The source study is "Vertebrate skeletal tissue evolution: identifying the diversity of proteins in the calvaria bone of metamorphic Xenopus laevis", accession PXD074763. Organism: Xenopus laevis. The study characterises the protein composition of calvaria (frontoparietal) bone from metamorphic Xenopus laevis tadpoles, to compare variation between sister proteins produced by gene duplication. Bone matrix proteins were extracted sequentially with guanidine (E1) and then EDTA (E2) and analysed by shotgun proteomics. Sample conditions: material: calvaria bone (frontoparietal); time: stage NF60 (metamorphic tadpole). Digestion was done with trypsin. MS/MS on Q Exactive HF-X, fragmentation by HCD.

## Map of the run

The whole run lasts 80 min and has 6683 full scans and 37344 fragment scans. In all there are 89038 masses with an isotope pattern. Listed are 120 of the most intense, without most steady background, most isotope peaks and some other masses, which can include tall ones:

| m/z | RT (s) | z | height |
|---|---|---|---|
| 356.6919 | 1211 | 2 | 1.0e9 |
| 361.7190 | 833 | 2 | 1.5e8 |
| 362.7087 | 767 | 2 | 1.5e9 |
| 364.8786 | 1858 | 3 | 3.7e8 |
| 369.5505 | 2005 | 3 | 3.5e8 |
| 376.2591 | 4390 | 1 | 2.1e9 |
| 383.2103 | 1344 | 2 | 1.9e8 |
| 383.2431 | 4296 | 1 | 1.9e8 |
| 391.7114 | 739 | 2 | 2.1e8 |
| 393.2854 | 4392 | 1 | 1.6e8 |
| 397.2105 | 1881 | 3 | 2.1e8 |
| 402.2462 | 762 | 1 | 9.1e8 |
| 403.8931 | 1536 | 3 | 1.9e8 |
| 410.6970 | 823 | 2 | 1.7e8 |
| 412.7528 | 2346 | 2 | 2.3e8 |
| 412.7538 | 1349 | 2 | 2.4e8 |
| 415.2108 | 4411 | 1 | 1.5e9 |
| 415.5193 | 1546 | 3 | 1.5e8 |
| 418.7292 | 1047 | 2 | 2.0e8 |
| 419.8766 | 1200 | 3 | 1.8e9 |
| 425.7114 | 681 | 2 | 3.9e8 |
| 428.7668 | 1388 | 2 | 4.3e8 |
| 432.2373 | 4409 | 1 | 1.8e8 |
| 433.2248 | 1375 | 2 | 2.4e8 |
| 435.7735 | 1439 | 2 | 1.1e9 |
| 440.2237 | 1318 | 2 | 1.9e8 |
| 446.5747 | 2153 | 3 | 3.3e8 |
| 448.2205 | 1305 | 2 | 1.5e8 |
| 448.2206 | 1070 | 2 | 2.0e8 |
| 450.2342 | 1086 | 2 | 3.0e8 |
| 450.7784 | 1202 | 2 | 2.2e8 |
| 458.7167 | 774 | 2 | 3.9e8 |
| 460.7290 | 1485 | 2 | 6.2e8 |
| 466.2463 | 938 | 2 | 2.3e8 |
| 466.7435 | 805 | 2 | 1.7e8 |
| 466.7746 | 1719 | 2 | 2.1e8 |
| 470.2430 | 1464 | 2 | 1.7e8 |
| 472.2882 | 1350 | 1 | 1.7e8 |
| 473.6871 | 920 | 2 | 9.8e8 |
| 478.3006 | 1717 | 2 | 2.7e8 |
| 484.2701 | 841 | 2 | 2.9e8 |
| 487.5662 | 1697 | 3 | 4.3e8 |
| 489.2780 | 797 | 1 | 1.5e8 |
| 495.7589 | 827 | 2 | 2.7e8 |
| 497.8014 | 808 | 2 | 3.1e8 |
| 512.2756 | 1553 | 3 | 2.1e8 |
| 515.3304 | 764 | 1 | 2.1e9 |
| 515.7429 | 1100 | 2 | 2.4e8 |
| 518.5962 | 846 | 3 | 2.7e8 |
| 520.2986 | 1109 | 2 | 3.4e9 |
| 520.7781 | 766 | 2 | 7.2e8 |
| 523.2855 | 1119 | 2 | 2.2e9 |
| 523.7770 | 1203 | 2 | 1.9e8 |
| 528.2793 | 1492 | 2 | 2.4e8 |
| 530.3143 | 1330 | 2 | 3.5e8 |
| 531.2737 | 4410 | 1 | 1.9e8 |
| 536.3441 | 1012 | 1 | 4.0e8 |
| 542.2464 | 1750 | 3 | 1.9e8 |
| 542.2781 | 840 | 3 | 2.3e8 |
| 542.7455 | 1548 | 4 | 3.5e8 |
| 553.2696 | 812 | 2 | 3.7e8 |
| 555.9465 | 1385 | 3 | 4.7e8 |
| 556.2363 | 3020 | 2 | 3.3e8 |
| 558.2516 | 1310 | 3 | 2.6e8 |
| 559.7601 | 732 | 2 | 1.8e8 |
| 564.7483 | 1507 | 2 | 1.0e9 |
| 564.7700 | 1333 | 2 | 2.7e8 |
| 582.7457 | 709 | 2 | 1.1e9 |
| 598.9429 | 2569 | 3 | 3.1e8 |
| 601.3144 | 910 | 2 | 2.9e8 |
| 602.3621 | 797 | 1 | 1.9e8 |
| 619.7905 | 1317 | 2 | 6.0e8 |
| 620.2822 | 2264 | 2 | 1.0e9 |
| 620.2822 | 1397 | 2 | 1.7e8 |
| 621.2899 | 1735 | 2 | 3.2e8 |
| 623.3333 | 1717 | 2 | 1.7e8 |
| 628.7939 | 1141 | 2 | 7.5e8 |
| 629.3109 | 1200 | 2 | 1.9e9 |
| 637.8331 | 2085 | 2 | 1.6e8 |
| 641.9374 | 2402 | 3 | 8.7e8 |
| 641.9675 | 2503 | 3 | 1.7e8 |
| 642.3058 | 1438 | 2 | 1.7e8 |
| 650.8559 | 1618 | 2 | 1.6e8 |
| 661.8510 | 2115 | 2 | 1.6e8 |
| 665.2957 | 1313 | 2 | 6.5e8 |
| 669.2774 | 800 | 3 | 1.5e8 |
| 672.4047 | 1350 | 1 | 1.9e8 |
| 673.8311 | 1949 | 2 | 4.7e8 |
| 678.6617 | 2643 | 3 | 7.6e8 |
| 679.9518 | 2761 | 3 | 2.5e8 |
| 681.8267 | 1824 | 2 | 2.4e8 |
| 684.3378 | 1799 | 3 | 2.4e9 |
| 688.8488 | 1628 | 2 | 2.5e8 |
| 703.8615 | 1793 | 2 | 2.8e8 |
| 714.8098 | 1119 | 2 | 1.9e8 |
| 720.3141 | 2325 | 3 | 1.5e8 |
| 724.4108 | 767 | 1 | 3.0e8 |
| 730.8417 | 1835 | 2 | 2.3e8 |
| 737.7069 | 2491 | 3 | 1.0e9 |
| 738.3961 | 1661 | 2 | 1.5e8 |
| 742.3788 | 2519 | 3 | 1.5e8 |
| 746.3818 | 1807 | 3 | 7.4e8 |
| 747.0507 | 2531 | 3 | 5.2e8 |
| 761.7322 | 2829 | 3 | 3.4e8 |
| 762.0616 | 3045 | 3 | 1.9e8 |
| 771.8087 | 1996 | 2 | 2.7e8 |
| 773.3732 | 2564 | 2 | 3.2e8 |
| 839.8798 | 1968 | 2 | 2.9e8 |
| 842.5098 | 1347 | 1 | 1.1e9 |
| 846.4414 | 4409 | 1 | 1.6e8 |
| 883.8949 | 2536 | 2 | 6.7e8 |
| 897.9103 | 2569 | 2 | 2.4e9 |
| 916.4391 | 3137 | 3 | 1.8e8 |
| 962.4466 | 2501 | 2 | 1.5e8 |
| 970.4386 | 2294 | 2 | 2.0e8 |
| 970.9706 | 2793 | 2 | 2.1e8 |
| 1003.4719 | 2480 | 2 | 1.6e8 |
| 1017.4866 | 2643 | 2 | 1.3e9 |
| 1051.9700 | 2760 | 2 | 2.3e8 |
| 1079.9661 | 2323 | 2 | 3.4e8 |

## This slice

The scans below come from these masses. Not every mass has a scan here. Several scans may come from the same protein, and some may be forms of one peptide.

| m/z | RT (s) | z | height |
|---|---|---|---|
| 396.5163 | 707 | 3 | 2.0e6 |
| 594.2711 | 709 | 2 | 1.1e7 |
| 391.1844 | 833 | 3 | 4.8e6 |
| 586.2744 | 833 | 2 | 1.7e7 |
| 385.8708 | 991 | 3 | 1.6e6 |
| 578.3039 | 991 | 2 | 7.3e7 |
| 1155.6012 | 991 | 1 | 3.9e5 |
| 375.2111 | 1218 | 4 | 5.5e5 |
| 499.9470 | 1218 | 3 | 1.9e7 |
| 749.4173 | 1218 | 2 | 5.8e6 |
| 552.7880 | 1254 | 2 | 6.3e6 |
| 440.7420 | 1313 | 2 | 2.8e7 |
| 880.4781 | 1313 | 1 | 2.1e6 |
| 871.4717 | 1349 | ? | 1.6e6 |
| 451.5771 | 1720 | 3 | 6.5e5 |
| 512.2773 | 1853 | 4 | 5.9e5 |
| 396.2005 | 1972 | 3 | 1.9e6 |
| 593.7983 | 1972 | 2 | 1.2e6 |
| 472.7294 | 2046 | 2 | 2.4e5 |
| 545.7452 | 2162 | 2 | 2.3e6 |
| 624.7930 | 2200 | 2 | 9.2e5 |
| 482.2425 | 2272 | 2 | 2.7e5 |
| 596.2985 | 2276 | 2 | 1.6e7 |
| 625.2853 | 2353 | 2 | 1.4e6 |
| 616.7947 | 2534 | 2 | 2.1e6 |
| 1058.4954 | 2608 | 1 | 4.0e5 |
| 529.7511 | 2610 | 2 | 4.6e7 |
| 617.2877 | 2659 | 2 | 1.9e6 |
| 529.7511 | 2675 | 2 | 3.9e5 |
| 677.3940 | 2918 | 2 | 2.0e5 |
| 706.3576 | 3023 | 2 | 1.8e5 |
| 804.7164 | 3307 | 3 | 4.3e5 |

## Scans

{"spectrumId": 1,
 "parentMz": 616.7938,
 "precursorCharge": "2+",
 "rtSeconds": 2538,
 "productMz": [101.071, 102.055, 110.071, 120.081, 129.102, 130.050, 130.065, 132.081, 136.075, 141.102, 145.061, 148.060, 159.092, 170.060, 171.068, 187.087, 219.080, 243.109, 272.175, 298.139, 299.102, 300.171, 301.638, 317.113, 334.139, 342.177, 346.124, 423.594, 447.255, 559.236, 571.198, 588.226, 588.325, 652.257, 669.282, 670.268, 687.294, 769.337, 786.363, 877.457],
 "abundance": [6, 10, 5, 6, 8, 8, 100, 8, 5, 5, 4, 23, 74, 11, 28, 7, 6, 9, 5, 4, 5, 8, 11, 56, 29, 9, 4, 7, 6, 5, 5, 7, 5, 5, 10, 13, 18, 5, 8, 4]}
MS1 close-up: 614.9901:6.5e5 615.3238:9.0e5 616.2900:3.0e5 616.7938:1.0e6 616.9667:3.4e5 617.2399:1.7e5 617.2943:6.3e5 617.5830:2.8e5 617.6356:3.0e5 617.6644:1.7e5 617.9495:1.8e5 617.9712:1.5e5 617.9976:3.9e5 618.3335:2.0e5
Labelled peaks: 588.325 y4, 219.080 a2, 159.092 immonium W
Sequence: DMNGNIINWR
Certainty: tentative
Source protein: Pentraxin family member (LOC108699572, A0A1L8FBR3), if the peptide is right

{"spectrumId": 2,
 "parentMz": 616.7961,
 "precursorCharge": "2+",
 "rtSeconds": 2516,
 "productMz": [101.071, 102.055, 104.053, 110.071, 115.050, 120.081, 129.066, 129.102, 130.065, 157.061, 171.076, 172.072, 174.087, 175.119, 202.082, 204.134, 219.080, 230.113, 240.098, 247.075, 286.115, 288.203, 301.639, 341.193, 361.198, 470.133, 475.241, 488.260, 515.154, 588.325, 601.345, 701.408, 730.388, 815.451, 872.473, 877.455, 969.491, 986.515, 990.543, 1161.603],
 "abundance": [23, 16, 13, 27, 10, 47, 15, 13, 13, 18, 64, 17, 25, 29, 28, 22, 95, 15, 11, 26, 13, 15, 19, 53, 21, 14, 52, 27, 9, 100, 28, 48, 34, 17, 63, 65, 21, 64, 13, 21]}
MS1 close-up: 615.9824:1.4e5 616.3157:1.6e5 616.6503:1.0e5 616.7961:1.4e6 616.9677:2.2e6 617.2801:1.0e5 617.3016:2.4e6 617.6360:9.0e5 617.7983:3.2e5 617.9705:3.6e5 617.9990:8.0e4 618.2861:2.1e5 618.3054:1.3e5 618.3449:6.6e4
Labelled peaks: 175.119 y1 +R, 361.198 y2 +W, 475.241 y3 +N, 588.325 y4 +I, 701.408 y5 +I, 815.451 y6 +N, 872.473 y7 +G, 986.515 y8 +N, 247.075 b2 +DM, 969.491 y8-NH3, 515.154 b5-NH3, 219.080 a2, 172.072 int(NG), 286.115 int(NGN), 104.053 immonium M
Sequence: DMNGNIINWR
Certainty: confident
Source protein: Pentraxin family member (LOC108699572, A0A1L8FBR3)

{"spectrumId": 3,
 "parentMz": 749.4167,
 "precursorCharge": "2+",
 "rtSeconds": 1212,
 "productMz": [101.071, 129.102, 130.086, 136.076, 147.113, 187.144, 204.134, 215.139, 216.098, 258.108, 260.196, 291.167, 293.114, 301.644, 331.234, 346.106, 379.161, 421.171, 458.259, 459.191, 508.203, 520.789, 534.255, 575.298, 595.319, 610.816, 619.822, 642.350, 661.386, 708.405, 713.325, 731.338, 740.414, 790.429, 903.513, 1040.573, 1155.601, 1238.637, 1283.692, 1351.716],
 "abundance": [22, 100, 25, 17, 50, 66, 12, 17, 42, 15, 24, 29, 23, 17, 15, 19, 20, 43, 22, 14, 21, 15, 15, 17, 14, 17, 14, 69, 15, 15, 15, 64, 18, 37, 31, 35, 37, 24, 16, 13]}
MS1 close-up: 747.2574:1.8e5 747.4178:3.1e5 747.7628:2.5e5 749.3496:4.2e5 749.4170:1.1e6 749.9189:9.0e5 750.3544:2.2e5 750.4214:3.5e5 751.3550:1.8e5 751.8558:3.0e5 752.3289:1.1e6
Labelled peaks: 147.113 y1 +K, 260.196 y2 +I, 331.234 y3 +A, 661.386 y7, 790.429 y8 +E, 903.513 y9 +L, 1040.573 y10 +H, 520.789 y10 2+, 1155.601 y11 +D, 1283.692 y12 +K, 642.350 y12 2+, 215.139 b2 +TI, 458.259 b4 +KD, 595.319 b5 +H, 708.405 b6 +L, 1238.637 b12, 619.822 b12 2+, 1351.716 b13 +I, 129.102 y1-H2O, 130.086 y1-NH3, 575.298 b11-H2O 2+, 610.816 b12-H2O 2+, 187.144 a2, 740.414 prec-H2O 2+
Sequence: TIKDHLETAGTAIK
Certainty: confident
Source protein: Apolipoprotein C-I (apoc1.L, A0A1L8FN76)

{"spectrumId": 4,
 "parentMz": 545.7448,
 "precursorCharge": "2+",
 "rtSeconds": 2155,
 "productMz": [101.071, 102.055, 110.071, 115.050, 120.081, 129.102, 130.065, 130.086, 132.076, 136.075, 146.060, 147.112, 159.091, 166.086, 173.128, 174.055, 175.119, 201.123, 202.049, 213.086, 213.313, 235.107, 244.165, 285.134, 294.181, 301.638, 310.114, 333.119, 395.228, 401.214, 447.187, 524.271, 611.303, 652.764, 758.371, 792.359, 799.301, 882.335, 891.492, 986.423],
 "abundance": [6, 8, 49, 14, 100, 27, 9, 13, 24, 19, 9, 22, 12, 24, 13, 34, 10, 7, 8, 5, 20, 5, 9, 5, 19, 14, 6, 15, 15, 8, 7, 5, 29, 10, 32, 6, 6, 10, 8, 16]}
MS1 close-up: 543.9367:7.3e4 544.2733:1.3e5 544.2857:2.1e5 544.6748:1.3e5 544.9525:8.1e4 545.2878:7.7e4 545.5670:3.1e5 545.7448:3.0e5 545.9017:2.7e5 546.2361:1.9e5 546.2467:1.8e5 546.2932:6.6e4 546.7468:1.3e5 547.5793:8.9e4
Labelled peaks: 147.112 y1 +K, 294.181 y2 +F, 395.228 y3 +T, 524.271 y4 +E, 611.303 y5 +S, 758.371 y6 +F, 333.119 b2 +NW(+31.99), 129.102 y1-H2O, 130.086 y1-NH3, 102.055 immonium E, 120.081 immonium F, 159.091 immonium W
Sequence: NW(+31.99)FSETFK
Certainty: fairly confident
Source protein: Apolipoprotein C-I (apoc1.L, A0A1L8FN76)

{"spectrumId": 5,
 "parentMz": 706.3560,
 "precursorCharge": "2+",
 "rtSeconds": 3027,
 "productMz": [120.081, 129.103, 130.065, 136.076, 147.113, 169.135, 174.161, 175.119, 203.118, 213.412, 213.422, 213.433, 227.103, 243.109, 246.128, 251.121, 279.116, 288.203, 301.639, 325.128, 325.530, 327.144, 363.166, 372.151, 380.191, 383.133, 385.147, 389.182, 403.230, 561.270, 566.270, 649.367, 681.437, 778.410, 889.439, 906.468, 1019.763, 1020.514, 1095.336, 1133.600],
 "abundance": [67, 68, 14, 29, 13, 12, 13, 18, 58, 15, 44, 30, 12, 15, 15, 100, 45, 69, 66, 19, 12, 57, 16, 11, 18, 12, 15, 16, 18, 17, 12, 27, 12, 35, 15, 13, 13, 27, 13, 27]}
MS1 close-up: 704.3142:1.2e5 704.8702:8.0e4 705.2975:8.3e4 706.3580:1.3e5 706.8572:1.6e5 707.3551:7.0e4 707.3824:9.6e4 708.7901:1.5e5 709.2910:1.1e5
Labelled peaks: 175.119 y1 +R, 288.203 y2 +L, 403.230 y3 +D, 649.367 y5 +FV, 778.410 y6 +E, 906.468 y7 +Q, 1020.514 y8 +N, 1133.600 y9 +L, 279.116 b2 +FM, 889.439 y7-NH3, 251.121 a2, 243.109 int(NQ), 372.151 int(NQE), 120.081 immonium F
Sequence: FMLNQEFVDLR
Certainty: confident
Source protein: Pentraxin family member (LOC108699572, A0A1L8FBR3)

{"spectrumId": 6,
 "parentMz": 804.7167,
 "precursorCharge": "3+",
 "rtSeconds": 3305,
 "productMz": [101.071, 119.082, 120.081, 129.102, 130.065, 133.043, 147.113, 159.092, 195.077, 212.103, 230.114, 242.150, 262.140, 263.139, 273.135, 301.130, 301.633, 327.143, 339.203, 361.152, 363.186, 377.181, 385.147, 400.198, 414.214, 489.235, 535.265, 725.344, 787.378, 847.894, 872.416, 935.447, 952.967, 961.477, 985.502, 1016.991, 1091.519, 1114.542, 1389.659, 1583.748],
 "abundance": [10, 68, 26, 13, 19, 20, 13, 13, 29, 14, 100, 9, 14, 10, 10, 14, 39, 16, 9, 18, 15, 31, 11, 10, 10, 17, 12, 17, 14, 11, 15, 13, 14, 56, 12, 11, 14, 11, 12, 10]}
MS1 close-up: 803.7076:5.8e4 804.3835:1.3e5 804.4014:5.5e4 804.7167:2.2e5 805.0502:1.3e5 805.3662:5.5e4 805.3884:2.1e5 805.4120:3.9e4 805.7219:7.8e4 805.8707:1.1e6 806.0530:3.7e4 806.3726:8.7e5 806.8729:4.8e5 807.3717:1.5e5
Labelled peaks: 147.113 y1 +K, 262.140 y2 +D, 363.186 y3 +T, 725.344 y6 +SQF, 872.416 y7 +F, 985.502 y8 +L, 1114.542 y9 +E, 1389.659 y11 +FQ, 1583.748 y13 +GH, 961.477 y16 2+ +PLQ, 1091.519 y18 2+ +ME, 230.114 b2 +TQ, 361.152 b3 +M, 129.102 y1-H2O, 847.894 y14-NH3 2+, 952.967 y16-NH3 2+, 1016.991 y17-H2O 2+, 212.103 b2-H2O, 242.150 int(LQ), 339.203 int(PLQ), 377.181 int(QFT), 101.071 immonium Q, 120.081 immonium F
Sequence: TQMEPLQGHFQELFSQFTDK with an M+1 precursor
Certainty: confident
Source protein: Apolipoprotein C-I (XELAEV_18040787mg, A0A974CAB9)

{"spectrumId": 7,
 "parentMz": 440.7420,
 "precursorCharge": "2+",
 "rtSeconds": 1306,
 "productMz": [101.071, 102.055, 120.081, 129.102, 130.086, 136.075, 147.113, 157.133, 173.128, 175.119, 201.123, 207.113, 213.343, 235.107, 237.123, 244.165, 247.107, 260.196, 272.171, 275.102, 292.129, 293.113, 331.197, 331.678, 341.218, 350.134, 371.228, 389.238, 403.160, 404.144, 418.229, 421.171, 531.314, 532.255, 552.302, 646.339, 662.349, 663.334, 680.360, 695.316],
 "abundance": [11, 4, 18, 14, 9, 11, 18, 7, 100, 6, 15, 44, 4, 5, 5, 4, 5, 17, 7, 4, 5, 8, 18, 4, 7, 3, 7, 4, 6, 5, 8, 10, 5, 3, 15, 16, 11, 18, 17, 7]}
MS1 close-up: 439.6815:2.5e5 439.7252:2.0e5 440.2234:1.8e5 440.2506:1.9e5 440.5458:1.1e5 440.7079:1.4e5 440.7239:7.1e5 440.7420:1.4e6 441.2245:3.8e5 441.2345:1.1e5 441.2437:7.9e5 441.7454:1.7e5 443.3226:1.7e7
Labelled peaks: 147.113 y1 +K, 260.196 y2 +I, 389.238 y3 +E, 552.302 y4 +Y, 680.360 y5 +Q, 201.123 b2 +SL, 129.102 y1-H2O, 130.086 y1-NH3, 371.228 y3-H2O, 662.349 y5-H2O, 663.334 y5-NH3, 331.678 y5-H2O 2+, 173.128 a2, 275.102 int(YE-H2O), 292.129 int(QY), 293.113 int(YE), 403.160 int(QYE-H2O), 421.171 int(QYE), 101.071 immonium Q, 102.055 immonium E, 136.075 immonium Y
Sequence: SLQYEIK
Certainty: fairly confident
Source protein: Pentraxin family member (LOC108699572, A0A1L8FBR3)

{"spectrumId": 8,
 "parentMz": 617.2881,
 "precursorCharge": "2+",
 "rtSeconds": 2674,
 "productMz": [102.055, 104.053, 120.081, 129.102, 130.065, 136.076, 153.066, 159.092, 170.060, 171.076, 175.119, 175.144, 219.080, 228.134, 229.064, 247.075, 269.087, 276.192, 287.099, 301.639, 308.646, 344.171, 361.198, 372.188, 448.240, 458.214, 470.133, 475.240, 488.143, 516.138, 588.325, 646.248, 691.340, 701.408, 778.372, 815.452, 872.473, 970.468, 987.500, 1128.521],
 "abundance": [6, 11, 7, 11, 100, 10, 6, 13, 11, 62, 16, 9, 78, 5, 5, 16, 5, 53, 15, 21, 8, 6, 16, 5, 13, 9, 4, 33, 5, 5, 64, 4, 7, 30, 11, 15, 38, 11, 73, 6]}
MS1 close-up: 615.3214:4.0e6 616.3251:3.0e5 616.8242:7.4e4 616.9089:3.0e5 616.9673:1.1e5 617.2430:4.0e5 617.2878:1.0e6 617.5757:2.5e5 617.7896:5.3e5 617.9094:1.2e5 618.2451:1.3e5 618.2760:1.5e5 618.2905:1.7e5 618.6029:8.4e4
Compared with scan 2, this peptide measures about 0.98 Da heavier. Recurring here: that scan's b2, y1, y2, y3, y4, y5, y6 and y7. Shifted by that mass: that scan's y8 to 987.500.
Labelled peaks: 175.119 y1 +R, 361.198 y2 +W, 475.240 y3 +N, 588.325 y4 +I, 701.408 y5 +I, 815.452 y6 +N, 872.473 y7 +G, 987.500 y8 +N(+0.98), 247.075 b2 +DM, 646.248 b6, 344.171 y2-NH3, 458.214 y3-NH3, 970.468 y8-NH3, 229.064 b2-H2O, 516.138 b5-NH3, 219.080 a2, 228.134 int(NI), 287.099 int(N(+0.98)GN), 104.053 immonium M, 159.092 immonium W
Sequence: DMN(+0.98)GNIINWR
Certainty: confident
Source protein: Pentraxin family member (LOC108699572, A0A1L8FBR3)

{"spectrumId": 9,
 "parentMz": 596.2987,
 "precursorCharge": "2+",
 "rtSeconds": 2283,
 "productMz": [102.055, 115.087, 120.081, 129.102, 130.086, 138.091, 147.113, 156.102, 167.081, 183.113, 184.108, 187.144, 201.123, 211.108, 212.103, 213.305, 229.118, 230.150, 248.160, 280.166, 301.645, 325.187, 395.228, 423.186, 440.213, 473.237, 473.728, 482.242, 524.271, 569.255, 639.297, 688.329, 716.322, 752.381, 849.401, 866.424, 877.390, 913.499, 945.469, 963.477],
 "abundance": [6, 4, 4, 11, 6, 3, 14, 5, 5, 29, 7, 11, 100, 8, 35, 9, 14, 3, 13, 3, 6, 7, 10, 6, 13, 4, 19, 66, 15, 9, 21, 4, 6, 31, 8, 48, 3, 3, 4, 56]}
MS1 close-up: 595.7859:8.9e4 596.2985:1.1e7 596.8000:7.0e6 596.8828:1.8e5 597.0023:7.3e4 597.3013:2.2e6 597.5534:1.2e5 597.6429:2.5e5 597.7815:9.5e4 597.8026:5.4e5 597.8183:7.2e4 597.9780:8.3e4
Labelled peaks: 147.113 y1 +K, 248.160 y2 +T, 395.228 y3 +F, 524.271 y4 +E, 639.297 y5 +D, 752.381 y6 +L, 866.424 y7 +N, 963.477 y8 +P, 482.242 y8 2+, 229.118 b2 +EV, 440.213 b4 +PN, 129.102 y1-H2O, 130.086 y1-NH3, 230.150 y2-H2O, 849.401 y7-NH3, 945.469 y8-H2O, 473.237 y8-H2O 2+, 473.728 y8-NH3 2+, 211.108 b2-H2O, 423.186 b4-NH3, 102.055 a1, 201.123 a2, 184.108 int(PN-CO), 212.103 int(PN), 325.187 int(PNL), 569.255 int(PNLDE), 716.322 int(PNLDEF), 120.081 immonium F
Sequence: EVPNLDEFTK
Certainty: confident
Source protein: Apolipoprotein C-I (XELAEV_18040787mg, A0A974CAB9)

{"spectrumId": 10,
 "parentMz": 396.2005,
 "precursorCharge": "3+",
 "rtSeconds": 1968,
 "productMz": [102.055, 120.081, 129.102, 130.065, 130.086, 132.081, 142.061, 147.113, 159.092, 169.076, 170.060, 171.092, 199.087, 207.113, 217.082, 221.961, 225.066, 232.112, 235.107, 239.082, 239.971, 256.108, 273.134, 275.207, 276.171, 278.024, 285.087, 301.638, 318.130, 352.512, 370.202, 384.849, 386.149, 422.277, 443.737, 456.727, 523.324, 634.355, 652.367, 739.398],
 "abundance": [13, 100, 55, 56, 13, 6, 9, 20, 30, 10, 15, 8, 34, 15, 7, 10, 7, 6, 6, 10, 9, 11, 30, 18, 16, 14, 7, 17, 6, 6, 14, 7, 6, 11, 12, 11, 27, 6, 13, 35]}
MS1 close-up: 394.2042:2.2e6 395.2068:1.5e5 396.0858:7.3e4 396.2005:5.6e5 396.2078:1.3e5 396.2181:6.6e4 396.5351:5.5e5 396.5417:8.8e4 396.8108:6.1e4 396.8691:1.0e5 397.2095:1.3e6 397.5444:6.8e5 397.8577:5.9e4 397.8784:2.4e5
Labelled peaks: 147.113 y1 +K, 275.207 y2 +K, 422.277 y3 +F, 523.324 y4 +T, 652.367 y5 +E, 739.398 y6 +S, 370.202 y6 2+, 443.737 y7 2+ +F, 129.102 y1-H2O, 130.086 y1-NH3, 634.355 y5-H2O, 273.134 a2, 207.113 int(FS-CO), 217.082 int(SE), 235.107 int(FS), 276.171 int(FK), 318.130 int(SET), 102.055 immonium E, 120.081 immonium F, 159.092 immonium W
Sequence: NWFSETFKK
Certainty: confident
Source protein: Apolipoprotein C-I (apoc1.L, A0A1L8FN76)

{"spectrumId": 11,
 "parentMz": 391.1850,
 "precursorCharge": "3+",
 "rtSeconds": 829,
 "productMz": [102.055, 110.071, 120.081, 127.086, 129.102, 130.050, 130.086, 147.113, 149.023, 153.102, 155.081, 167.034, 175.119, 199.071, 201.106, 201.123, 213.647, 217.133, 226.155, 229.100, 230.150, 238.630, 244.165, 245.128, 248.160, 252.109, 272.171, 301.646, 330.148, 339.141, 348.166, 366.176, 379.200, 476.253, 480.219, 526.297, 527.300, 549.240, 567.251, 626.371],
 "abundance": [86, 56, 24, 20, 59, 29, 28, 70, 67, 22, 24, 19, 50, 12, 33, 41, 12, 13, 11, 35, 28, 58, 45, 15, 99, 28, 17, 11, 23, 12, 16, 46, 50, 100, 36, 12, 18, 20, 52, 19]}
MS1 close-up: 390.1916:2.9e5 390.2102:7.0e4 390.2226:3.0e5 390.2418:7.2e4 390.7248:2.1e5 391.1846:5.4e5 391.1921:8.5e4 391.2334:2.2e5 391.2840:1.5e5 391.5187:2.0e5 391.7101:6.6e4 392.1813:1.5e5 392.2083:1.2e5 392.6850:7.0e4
Labelled peaks: 147.113 y1 +K, 248.160 y2 +T, 379.200 y3 +M, 476.253 y4 +P, 238.630 y4 2+, 366.176 b3 +DLH, 480.219 b4 +N, 567.251 b5 +S, 129.102 y1-H2O, 130.086 y1-NH3, 230.150 y2-H2O, 348.166 b3-H2O, 549.240 b5-H2O, 201.123 a2, 201.106 int(PM-CO), 229.100 int(PM), 252.109 int(HN), 330.148 int(PMT), 339.141 int(HNS), 102.055 immonium E, 110.071 immonium H
Sequence: DLHNSEPMTK
Certainty: confident
Source protein: Apolipoprotein C-I (apoc1.L, A0A1L8FN76)

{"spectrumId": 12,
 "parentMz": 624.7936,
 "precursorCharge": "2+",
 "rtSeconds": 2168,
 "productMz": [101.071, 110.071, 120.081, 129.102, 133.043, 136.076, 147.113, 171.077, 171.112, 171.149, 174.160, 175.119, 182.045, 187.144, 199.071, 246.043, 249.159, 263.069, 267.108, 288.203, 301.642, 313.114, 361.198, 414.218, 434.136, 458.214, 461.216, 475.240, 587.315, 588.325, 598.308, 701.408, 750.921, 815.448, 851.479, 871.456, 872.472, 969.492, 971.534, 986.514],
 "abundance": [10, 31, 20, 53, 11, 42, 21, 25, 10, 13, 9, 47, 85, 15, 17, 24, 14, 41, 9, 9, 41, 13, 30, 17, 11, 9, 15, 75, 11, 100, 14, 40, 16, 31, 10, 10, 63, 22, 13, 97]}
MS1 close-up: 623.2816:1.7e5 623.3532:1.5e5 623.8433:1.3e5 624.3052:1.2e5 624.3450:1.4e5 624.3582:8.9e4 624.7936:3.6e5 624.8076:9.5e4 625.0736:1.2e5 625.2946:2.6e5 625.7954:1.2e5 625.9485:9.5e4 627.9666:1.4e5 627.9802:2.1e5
Compared with scan 2, this peptide measures about 15.99 Da heavier. Shared peaks include that scan's y1, y2, y3, y4, y5, y6, y7 and y8. Moved by the same mass: scan 2's b2 to 263.069.
Labelled peaks: 175.119 y1 +R, 361.198 y2 +W, 475.240 y3 +N, 588.325 y4 +I, 701.408 y5 +I, 815.448 y6 +N, 872.472 y7 +G, 986.514 y8 +N, 263.069 b2 +DM(+15.99), 434.136 b4 +NG, 458.214 y3-NH3, 969.492 y8-NH3, 199.071 b2-CH4SO, 313.114 b3-CH4SO
Sequence: DM(+15.99)NGNIINWR
Certainty: confident
Source protein: Pentraxin family member (LOC108699572, A0A1L8FBR3)

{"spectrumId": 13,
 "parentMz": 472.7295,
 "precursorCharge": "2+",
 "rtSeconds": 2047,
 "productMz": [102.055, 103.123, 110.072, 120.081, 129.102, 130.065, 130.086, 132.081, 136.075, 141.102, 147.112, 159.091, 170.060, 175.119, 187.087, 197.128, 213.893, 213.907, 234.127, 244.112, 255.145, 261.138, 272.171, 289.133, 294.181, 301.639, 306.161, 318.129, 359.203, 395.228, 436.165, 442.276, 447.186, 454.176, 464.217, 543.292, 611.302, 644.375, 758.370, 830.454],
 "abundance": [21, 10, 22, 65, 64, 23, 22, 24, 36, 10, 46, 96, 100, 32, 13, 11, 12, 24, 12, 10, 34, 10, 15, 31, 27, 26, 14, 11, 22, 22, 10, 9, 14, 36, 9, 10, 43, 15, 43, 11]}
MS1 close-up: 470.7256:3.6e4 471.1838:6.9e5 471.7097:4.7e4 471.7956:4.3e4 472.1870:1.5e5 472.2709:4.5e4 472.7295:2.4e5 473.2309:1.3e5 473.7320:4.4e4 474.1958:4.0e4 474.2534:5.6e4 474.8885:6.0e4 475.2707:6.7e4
Relative to scan 4, the neutral mass is about 146.03 Da lighter. The peaks in common include that scan's y1, y2, y3, y5 and y6.
Labelled peaks: 147.112 y1 +K, 294.181 y2 +F, 395.228 y3 +T, 611.302 y5 +SE, 758.370 y6 +F, 129.102 y1-H2O, 130.086 y1-NH3, 464.217 prec-NH3 2+, 318.129 int(SET), 102.055 immonium E, 120.081 immonium F, 159.091 immonium W
Sequence: WFSETFK
Certainty: confident
Source protein: Apolipoprotein C-I (apoc1.L, A0A1L8FN76)

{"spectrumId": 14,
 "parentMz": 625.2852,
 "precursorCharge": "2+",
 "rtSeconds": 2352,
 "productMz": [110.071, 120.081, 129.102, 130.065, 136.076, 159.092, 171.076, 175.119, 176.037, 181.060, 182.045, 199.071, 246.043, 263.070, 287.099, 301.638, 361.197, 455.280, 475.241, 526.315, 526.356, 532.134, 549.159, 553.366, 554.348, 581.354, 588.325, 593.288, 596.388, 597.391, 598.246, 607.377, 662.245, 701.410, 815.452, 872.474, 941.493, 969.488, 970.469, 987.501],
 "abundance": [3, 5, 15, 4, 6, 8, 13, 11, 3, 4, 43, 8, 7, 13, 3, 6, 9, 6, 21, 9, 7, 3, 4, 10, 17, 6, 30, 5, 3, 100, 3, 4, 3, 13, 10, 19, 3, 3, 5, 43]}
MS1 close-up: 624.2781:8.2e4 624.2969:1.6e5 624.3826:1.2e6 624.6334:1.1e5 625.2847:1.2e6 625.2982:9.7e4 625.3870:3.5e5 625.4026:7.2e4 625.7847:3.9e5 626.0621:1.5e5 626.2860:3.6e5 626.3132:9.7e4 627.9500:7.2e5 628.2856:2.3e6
Against scan 12, the neutral mass is about 0.98 Da heavier. Recurring here: that scan's b2, y1, y2, y3, y4, y5, y6 and y7. Shifted by that mass: scan 12's y8 to 987.501.
Labelled peaks: 175.119 y1 +R, 361.197 y2 +W, 475.241 y3 +N, 588.325 y4 +I, 701.410 y5 +I, 815.452 y6 +N, 872.474 y7 +G, 987.501 y8 +N(+0.98), 263.070 b2 +DM(+15.99), 549.159 b5 +N(+0.98)GN, 662.245 b6 +I, 970.469 y8-NH3, 199.071 b2-CH4SO, 532.134 b5-NH3, 598.246 b6-CH4SO, 593.288 prec-CH4SO 2+, 287.099 int(N(+0.98)GN), 159.092 immonium W
Sequence: DM(+15.99)N(+0.98)GNIINWR
Certainty: confident
Source protein: Pentraxin family member (LOC108699572, A0A1L8FBR3)

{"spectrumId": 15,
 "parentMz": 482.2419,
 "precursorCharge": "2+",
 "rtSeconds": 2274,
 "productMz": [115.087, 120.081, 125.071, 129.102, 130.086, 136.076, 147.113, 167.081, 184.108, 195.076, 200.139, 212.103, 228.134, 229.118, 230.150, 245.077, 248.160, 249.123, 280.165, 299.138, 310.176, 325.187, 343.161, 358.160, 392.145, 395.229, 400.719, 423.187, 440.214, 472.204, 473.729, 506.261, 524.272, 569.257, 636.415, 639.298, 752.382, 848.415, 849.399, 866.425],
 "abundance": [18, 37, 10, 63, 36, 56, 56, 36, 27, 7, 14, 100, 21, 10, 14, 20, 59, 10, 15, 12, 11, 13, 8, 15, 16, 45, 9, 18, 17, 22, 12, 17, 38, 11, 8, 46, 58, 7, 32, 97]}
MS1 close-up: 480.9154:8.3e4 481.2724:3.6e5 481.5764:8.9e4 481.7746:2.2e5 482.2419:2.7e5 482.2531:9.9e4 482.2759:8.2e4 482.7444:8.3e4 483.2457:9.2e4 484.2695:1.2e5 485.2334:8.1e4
Compared with scan 9, this peptide measures about 228.11 Da lighter. Recurring here: scan 9's y1, y2, y3, y4, y5, y6 and y7. Shifted by that mass: scan 9's b4 to 212.103 (b2 here).
Labelled peaks: 147.113 y1 +K, 248.160 y2 +T, 395.229 y3 +F, 524.272 y4 +E, 639.298 y5 +D, 752.382 y6 +L, 866.425 y7 +N, 212.103 b2 +PN, 325.187 b3 +L, 440.214 b4 +D, 569.257 b5 +E, 129.102 y1-H2O, 130.086 y1-NH3, 230.150 y2-H2O, 506.261 y4-H2O, 848.415 y7-H2O, 849.399 y7-NH3, 195.076 b2-NH3, 423.187 b4-NH3, 184.108 a2, 473.729 prec-NH3 2+, 200.139 int(NL-CO), 228.134 int(NL), 229.118 int(LD), 245.077 int(DE), 249.123 int(FT), 343.161 int(NLD), 358.160 int(LDE), 392.145 int(DEF), 472.204 int(NLDE), 120.081 immonium F
Sequence: PNLDEFTK
Certainty: confident
Source protein: Apolipoprotein C-I (XELAEV_18040787mg, A0A974CAB9)

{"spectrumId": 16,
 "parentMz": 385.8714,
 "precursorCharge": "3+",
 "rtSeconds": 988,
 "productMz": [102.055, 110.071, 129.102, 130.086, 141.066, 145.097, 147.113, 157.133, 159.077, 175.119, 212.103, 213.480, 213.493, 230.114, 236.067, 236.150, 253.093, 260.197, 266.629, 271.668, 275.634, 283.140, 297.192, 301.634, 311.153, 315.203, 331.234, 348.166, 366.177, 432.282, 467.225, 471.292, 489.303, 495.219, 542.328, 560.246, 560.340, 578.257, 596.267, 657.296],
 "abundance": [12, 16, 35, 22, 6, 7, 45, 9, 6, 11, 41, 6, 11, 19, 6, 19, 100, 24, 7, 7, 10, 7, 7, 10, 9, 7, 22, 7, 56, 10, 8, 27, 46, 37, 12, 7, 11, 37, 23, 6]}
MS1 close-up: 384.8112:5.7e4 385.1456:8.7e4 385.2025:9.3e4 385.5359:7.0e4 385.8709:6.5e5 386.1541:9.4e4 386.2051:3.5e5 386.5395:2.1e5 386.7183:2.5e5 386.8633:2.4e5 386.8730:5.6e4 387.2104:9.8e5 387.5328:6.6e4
Against scan 3, the neutral mass is about 342.23 Da lighter. Shared peaks include scan 3's y1, y2 and y3. Shifted by that mass: scan 3's b5 to 253.093 (b2 here), b6 to 366.177 (b3 here).
Labelled peaks: 147.113 y1 +K, 260.197 y2 +I, 331.234 y3 +A, 432.282 y4 +T, 489.303 y5 +G, 560.340 y6 +A, 253.093 b2 +DH, 366.177 b3 +L, 495.219 b4 +E, 596.267 b5 +T, 129.102 y1-H2O, 130.086 y1-NH3, 471.292 y5-H2O, 236.150 y5-H2O 2+, 542.328 y6-H2O, 271.668 y6-H2O 2+, 348.166 b3-H2O, 578.257 b5-H2O, 467.225 a4, 141.066 int(GT-H2O), 159.077 int(GT), 212.103 int(TAG-H2O), 230.114 int(TAG), 102.055 immonium E, 110.071 immonium H
Sequence: DHLETAGTAIK
Certainty: confident
Source protein: Apolipoprotein C-I (apoc1.L, A0A1L8FN76)

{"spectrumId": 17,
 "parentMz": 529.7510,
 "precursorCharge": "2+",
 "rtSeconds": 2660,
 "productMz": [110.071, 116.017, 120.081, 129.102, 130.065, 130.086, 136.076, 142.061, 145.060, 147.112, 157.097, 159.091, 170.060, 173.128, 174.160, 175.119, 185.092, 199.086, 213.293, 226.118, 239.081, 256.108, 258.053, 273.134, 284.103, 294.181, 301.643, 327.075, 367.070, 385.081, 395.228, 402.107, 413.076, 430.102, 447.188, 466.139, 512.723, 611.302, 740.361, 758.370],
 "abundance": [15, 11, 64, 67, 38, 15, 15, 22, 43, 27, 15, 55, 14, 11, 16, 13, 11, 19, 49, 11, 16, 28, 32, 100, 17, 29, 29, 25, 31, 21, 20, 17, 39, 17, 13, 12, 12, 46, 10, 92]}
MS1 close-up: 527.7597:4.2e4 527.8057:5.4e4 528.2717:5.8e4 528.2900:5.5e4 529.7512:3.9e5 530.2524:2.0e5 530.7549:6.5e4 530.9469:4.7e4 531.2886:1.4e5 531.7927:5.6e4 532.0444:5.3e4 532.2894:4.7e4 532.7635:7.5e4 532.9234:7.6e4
Compared with scan 4, the neutral mass is about 31.99 Da lighter. Shared peaks include that scan's y1, y2, y3, y5 and y6.
Labelled peaks: 147.112 y1 +K, 294.181 y2 +F, 395.228 y3 +T, 611.302 y5 +SE, 758.370 y6 +F, 129.102 y1-H2O, 130.086 y1-NH3, 740.361 y6-H2O, 284.103 b2-NH3, 273.134 a2, 120.081 immonium F, 159.091 immonium W
Sequence: NWFSETFK
Certainty: confident
Source protein: Apolipoprotein C-I (apoc1.L, A0A1L8FN76)

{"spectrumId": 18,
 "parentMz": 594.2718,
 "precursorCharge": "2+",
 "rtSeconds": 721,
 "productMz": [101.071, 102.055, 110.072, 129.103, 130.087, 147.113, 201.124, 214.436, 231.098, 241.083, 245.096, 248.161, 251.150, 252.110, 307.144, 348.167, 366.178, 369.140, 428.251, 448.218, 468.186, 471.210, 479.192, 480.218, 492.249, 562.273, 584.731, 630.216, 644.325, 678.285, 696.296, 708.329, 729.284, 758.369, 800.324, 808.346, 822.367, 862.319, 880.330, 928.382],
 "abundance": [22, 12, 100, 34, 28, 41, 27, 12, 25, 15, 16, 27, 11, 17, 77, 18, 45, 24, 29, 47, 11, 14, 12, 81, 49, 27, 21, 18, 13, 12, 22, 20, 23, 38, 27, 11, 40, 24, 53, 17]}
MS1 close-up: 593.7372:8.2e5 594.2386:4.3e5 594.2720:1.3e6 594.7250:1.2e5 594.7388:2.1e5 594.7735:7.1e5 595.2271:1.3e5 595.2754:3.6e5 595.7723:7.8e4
Relative to scan 11, the neutral mass is about 16.00 Da heavier. Recurring here: that scan's b3, b4, y1 and y2. Shifted by that mass: scan 11's y4 to 492.249.
Labelled peaks: 147.113 y1 +K, 248.161 y2 +T, 492.249 y4 +PM(+15.99), 708.329 y6 +SE, 822.367 y7 +N, 366.178 b3 +DLH, 480.218 b4 +N, 696.296 b6 +SE, 129.103 y1-H2O, 130.087 y1-NH3, 428.251 y4-CH4SO, 644.325 y6-CH4SO, 758.369 y7-CH4SO, 471.210 y8-H2O 2+, 348.167 b3-H2O, 678.285 b6-H2O, 201.124 a2, 562.273 prec-CH4SO 2+, 245.096 int(PM(+15.99)), 251.150 int(LH), 252.110 int(HN), 468.186 int(HNSE), 102.055 immonium E, 110.072 immonium H
Sequence: DLHNSEPM(+15.99)TK
Certainty: confident
Source protein: Apolipoprotein C-I (apoc1.L, A0A1L8FN76)

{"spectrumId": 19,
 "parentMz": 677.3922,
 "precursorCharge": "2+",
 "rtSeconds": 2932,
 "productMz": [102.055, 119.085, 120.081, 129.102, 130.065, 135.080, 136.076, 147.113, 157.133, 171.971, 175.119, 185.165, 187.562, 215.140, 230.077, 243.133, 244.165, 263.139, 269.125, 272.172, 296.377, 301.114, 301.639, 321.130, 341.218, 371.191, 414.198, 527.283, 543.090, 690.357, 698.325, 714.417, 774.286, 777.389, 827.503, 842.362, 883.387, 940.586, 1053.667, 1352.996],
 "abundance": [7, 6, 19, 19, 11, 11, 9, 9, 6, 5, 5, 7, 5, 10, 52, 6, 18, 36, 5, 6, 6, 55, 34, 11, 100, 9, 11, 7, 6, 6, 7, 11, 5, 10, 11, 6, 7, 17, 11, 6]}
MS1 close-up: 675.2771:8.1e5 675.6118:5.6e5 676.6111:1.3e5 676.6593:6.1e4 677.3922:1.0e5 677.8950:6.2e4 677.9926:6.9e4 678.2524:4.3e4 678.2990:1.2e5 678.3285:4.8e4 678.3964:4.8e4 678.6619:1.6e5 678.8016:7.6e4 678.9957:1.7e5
Labelled peaks: 147.113 y1 +K, 244.165 y2 +P, 341.218 y3 +P, 714.417 y6 +YPI, 827.503 y7 +I, 940.586 y8 +L, 1053.667 y9 +L, 230.077 b2 +DN, 301.114 b3 +A, 414.198 b4 +L, 527.283 b5 +L, 129.102 y1-H2O, 136.076 immonium Y
Sequence: DNALLIYPIPPK
Certainty: confident
Source protein: Pentraxin family member (LOC108699572, A0A1L8FBR3)

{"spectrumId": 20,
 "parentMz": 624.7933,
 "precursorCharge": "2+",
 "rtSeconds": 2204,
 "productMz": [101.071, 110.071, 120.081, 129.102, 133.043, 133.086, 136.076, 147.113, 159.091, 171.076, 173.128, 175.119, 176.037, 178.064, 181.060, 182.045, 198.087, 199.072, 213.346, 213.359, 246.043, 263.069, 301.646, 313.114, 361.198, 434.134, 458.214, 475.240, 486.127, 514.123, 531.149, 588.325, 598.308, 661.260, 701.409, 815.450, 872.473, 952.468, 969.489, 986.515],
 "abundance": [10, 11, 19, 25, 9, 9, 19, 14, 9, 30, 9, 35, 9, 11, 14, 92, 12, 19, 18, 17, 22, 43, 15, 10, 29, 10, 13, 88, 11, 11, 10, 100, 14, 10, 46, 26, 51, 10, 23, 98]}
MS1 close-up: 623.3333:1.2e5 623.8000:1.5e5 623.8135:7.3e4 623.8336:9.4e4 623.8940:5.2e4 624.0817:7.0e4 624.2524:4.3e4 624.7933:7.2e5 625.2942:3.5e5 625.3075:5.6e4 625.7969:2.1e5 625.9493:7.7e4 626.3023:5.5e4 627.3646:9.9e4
The same precursor as scan 12. Recurring here: that scan's y1, y2, y3, y4, y5, y6, y7 and y8.
Labelled peaks: 175.119 y1 +R, 361.198 y2 +W, 475.240 y3 +N, 588.325 y4 +I, 701.409 y5 +I, 815.450 y6 +N, 872.473 y7 +G, 986.515 y8 +N, 263.069 b2 +DM(+15.99), 434.134 b4 +NG, 661.260 b6 +NI, 458.214 y3-NH3, 969.489 y8-NH3, 199.072 b2-CH4SO, 313.114 b3-CH4SO, 531.149 b5-NH3, 159.091 immonium W
Sequence: DM(+15.99)NGNIINWR
Certainty: confident
Source protein: Pentraxin family member (LOC108699572, A0A1L8FBR3)

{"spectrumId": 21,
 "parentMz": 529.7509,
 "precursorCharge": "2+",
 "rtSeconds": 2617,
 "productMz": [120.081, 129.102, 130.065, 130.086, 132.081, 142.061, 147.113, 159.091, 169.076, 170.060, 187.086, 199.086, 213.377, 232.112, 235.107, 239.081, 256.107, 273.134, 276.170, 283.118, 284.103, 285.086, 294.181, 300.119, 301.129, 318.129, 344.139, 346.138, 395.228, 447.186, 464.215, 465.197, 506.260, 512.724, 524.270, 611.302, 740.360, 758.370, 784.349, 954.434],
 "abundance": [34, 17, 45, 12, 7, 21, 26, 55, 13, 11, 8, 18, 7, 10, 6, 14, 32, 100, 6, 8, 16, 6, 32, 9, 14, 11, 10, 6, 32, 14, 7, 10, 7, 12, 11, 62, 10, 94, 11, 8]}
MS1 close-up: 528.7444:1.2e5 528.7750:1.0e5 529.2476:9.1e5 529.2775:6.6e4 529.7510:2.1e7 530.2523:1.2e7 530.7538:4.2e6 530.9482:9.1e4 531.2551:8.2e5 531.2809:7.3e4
The same precursor as scan 17. The peaks in common include that scan's y1, y2, y3, y5 and y6.
Labelled peaks: 147.113 y1 +K, 294.181 y2 +F, 395.228 y3 +T, 524.270 y4 +E, 611.302 y5 +S, 758.370 y6 +F, 301.129 b2 +NW, 129.102 y1-H2O, 130.086 y1-NH3, 276.170 y2-H2O, 506.260 y4-H2O, 740.360 y6-H2O, 464.215 y7-NH3 2+, 283.118 b2-H2O, 284.103 b2-NH3, 273.134 a2, 235.107 int(FS), 300.119 int(SET-H2O), 318.129 int(SET), 465.197 int(FSET), 120.081 immonium F, 159.091 immonium W
Sequence: NWFSETFK
Certainty: confident
Source protein: Apolipoprotein C-I (apoc1.L, A0A1L8FN76)

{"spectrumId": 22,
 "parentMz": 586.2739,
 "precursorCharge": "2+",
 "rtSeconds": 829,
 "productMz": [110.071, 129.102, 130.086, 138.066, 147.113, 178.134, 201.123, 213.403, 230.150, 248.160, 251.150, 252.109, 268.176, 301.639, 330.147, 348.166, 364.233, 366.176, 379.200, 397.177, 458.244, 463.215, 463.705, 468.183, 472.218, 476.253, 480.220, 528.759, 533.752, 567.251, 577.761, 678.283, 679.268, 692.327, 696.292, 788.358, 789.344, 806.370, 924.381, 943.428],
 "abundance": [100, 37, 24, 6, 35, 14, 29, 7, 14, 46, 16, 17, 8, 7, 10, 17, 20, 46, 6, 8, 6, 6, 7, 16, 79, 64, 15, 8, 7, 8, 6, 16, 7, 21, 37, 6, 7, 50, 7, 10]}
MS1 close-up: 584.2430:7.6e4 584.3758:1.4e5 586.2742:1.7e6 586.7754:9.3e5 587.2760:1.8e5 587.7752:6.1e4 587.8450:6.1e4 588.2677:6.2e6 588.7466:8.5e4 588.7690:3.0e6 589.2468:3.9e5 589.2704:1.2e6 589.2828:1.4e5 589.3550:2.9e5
The same neutral mass as scan 11, at another charge and at about the same time. Recurring here: scan 11's b3, b4, b5, y1, y2, y3 and y4.
Labelled peaks: 147.113 y1 +K, 248.160 y2 +T, 379.200 y3 +M, 476.253 y4 +P, 692.327 y6 +SE, 806.370 y7 +N, 943.428 y8 +H, 472.218 y8 2+, 528.759 y9 2+ +L, 366.176 b3 +DLH, 480.220 b4 +N, 567.251 b5 +S, 696.292 b6 +E, 397.177 b7 2+ +P, 924.381 b8 +M, 129.102 y1-H2O, 130.086 y1-NH3, 230.150 y2-H2O, 458.244 y4-H2O, 788.358 y7-H2O, 789.344 y7-NH3, 463.215 y8-H2O 2+, 463.705 y8-NH3 2+, 348.166 b3-H2O, 678.283 b6-H2O, 679.268 b6-NH3, 201.123 a2, 577.761 prec-NH3 2+, 251.150 int(LH), 252.109 int(HN), 330.147 int(PMT), 468.183 int(HNSE), 110.071 immonium H
Sequence: DLHNSEPMTK
Certainty: confident
Source protein: Apolipoprotein C-I (apoc1.L, A0A1L8FN76)

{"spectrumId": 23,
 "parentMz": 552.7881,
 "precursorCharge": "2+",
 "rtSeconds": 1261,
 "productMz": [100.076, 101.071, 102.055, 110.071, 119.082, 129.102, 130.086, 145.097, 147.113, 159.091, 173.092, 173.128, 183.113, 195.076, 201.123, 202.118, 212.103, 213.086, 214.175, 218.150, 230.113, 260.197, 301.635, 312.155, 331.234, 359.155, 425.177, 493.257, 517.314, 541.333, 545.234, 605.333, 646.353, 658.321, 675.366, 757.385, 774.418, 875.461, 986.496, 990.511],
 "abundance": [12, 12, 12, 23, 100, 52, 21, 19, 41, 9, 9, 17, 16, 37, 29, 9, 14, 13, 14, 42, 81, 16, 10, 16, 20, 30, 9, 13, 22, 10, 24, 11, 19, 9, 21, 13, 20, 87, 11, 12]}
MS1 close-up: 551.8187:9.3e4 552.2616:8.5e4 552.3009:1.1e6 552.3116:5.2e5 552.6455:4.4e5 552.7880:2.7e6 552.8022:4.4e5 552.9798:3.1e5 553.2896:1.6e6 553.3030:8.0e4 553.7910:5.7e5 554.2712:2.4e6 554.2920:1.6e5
Labelled peaks: 147.113 y1 +K, 218.150 y2 +A, 331.234 y3 +I, 517.314 y4 +W, 646.353 y5 +E, 774.418 y6 +Q, 875.461 y7 +T, 230.113 b2 +TQ, 129.102 y1-H2O, 130.086 y1-NH3, 201.123 y2-NH3, 757.385 y6-NH3, 986.496 y8-NH3, 493.257 y8-H2O 2+, 212.103 b2-H2O, 213.086 b2-NH3, 202.118 a2, 359.155 int(TQE), 545.234 int(TQEW), 101.071 immonium Q, 102.055 immonium E, 159.091 immonium W
Sequence: TQTQEWIAK
Certainty: confident
Source protein: Apolipoprotein C-I (XELAEV_18040787mg, A0A974CAB9)

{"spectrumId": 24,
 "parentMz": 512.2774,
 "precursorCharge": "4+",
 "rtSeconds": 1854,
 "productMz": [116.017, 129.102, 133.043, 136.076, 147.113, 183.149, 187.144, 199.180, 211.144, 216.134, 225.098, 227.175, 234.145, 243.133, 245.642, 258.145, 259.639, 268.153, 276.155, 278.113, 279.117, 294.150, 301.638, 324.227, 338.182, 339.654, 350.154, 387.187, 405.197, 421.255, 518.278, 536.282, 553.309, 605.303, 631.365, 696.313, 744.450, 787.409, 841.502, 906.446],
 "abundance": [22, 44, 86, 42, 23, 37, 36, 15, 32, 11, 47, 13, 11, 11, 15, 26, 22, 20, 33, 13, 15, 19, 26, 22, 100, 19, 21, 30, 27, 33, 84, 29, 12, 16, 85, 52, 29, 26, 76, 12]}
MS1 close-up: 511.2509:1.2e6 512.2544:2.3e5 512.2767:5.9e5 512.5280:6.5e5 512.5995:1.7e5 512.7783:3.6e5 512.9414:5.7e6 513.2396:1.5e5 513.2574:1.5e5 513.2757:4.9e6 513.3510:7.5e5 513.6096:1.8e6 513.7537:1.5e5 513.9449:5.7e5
Labelled peaks: 147.113 y1 +K, 129.102 y1-H2O, 187.144 a2
Sequence: TIKDHLETAGTAIKDFGTK
Certainty: tentative
Source protein: Apolipoprotein C-I (apoc1.L, A0A1L8FN76), if the peptide is right

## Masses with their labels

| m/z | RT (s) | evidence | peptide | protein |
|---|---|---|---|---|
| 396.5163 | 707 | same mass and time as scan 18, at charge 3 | DLHNSEPM(+15.99)TK | apoc1.L |
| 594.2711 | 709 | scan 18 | DLHNSEPM(+15.99)TK | apoc1.L |
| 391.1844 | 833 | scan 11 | DLHNSEPMTK | apoc1.L |
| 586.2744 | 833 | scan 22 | DLHNSEPMTK | apoc1.L |
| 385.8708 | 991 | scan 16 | DHLETAGTAIK | apoc1.L |
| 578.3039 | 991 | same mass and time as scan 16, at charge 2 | DHLETAGTAIK | apoc1.L |
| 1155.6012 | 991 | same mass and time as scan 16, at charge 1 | DHLETAGTAIK | apoc1.L |
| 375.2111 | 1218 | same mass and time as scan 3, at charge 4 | TIKDHLETAGTAIK | apoc1.L |
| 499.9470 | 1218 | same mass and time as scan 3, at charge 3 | TIKDHLETAGTAIK | apoc1.L |
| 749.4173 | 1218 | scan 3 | TIKDHLETAGTAIK | apoc1.L |
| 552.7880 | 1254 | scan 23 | TQTQEWIAK | Apolipoprotein C-I (A0A974CAB9) |
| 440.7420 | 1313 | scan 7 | SLQYEIK | Pentraxin family member (A0A1L8FBR3) |
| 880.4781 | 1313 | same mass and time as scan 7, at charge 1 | SLQYEIK | Pentraxin family member (A0A1L8FBR3) |
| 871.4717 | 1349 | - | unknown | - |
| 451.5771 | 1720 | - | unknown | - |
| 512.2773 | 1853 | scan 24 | TIKDHLETAGTAIKDFGTK (uncertain) | apoc1.L, if the peptide is right |
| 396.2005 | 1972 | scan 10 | NWFSETFKK | apoc1.L |
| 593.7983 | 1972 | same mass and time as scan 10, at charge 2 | NWFSETFKK | apoc1.L |
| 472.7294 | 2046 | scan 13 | WFSETFK | apoc1.L |
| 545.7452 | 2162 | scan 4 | NW(+31.99)FSETFK | apoc1.L |
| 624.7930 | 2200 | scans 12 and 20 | DM(+15.99)NGNIINWR | Pentraxin family member (A0A1L8FBR3) |
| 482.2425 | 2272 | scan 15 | PNLDEFTK | Apolipoprotein C-I (A0A974CAB9) |
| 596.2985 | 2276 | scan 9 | EVPNLDEFTK | Apolipoprotein C-I (A0A974CAB9) |
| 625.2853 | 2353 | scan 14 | DM(+15.99)N(+0.98)GNIINWR | Pentraxin family member (A0A1L8FBR3) |
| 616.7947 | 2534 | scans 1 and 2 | DMNGNIINWR | Pentraxin family member (A0A1L8FBR3) |
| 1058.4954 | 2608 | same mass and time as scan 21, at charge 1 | NWFSETFK | apoc1.L |
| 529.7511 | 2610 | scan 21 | NWFSETFK | apoc1.L |
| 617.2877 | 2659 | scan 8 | DMN(+0.98)GNIINWR | Pentraxin family member (A0A1L8FBR3) |
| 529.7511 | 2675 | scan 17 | NWFSETFK | apoc1.L |
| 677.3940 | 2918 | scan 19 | DNALLIYPIPPK | Pentraxin family member (A0A1L8FBR3) |
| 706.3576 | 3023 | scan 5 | FMLNQEFVDLR | Pentraxin family member (A0A1L8FBR3) |
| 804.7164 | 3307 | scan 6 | TQMEPLQGHFQELFSQFTDK with an M+1 precursor | Apolipoprotein C-I (A0A974CAB9) |

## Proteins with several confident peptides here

- Scans 2, 5, 7, 8, 12, 14, 19 and 20: 4 peptides of Pentraxin family member (LOC108699572, A0A1L8FBR3). These scans cover residues 74-85, 89-99 and 194-210 of its 237 residues. Scan 1 may belong here too.
- Scans 3, 4, 10, 11, 13, 16, 17, 18, 21 and 22: 6 peptides of Apolipoprotein C-I (apoc1.L, A0A1L8FN76). These scans cover residues 31-44, 60-69 and 72-80 of its 89 residues. Scan 24 may belong here too.
- Scans 6, 9, 15 and 23: 4 peptides of Apolipoprotein C-I (XELAEV_18040787mg, A0A974CAB9). These scans cover residues 24-33, 44-52 and 71-90 of its 92 residues.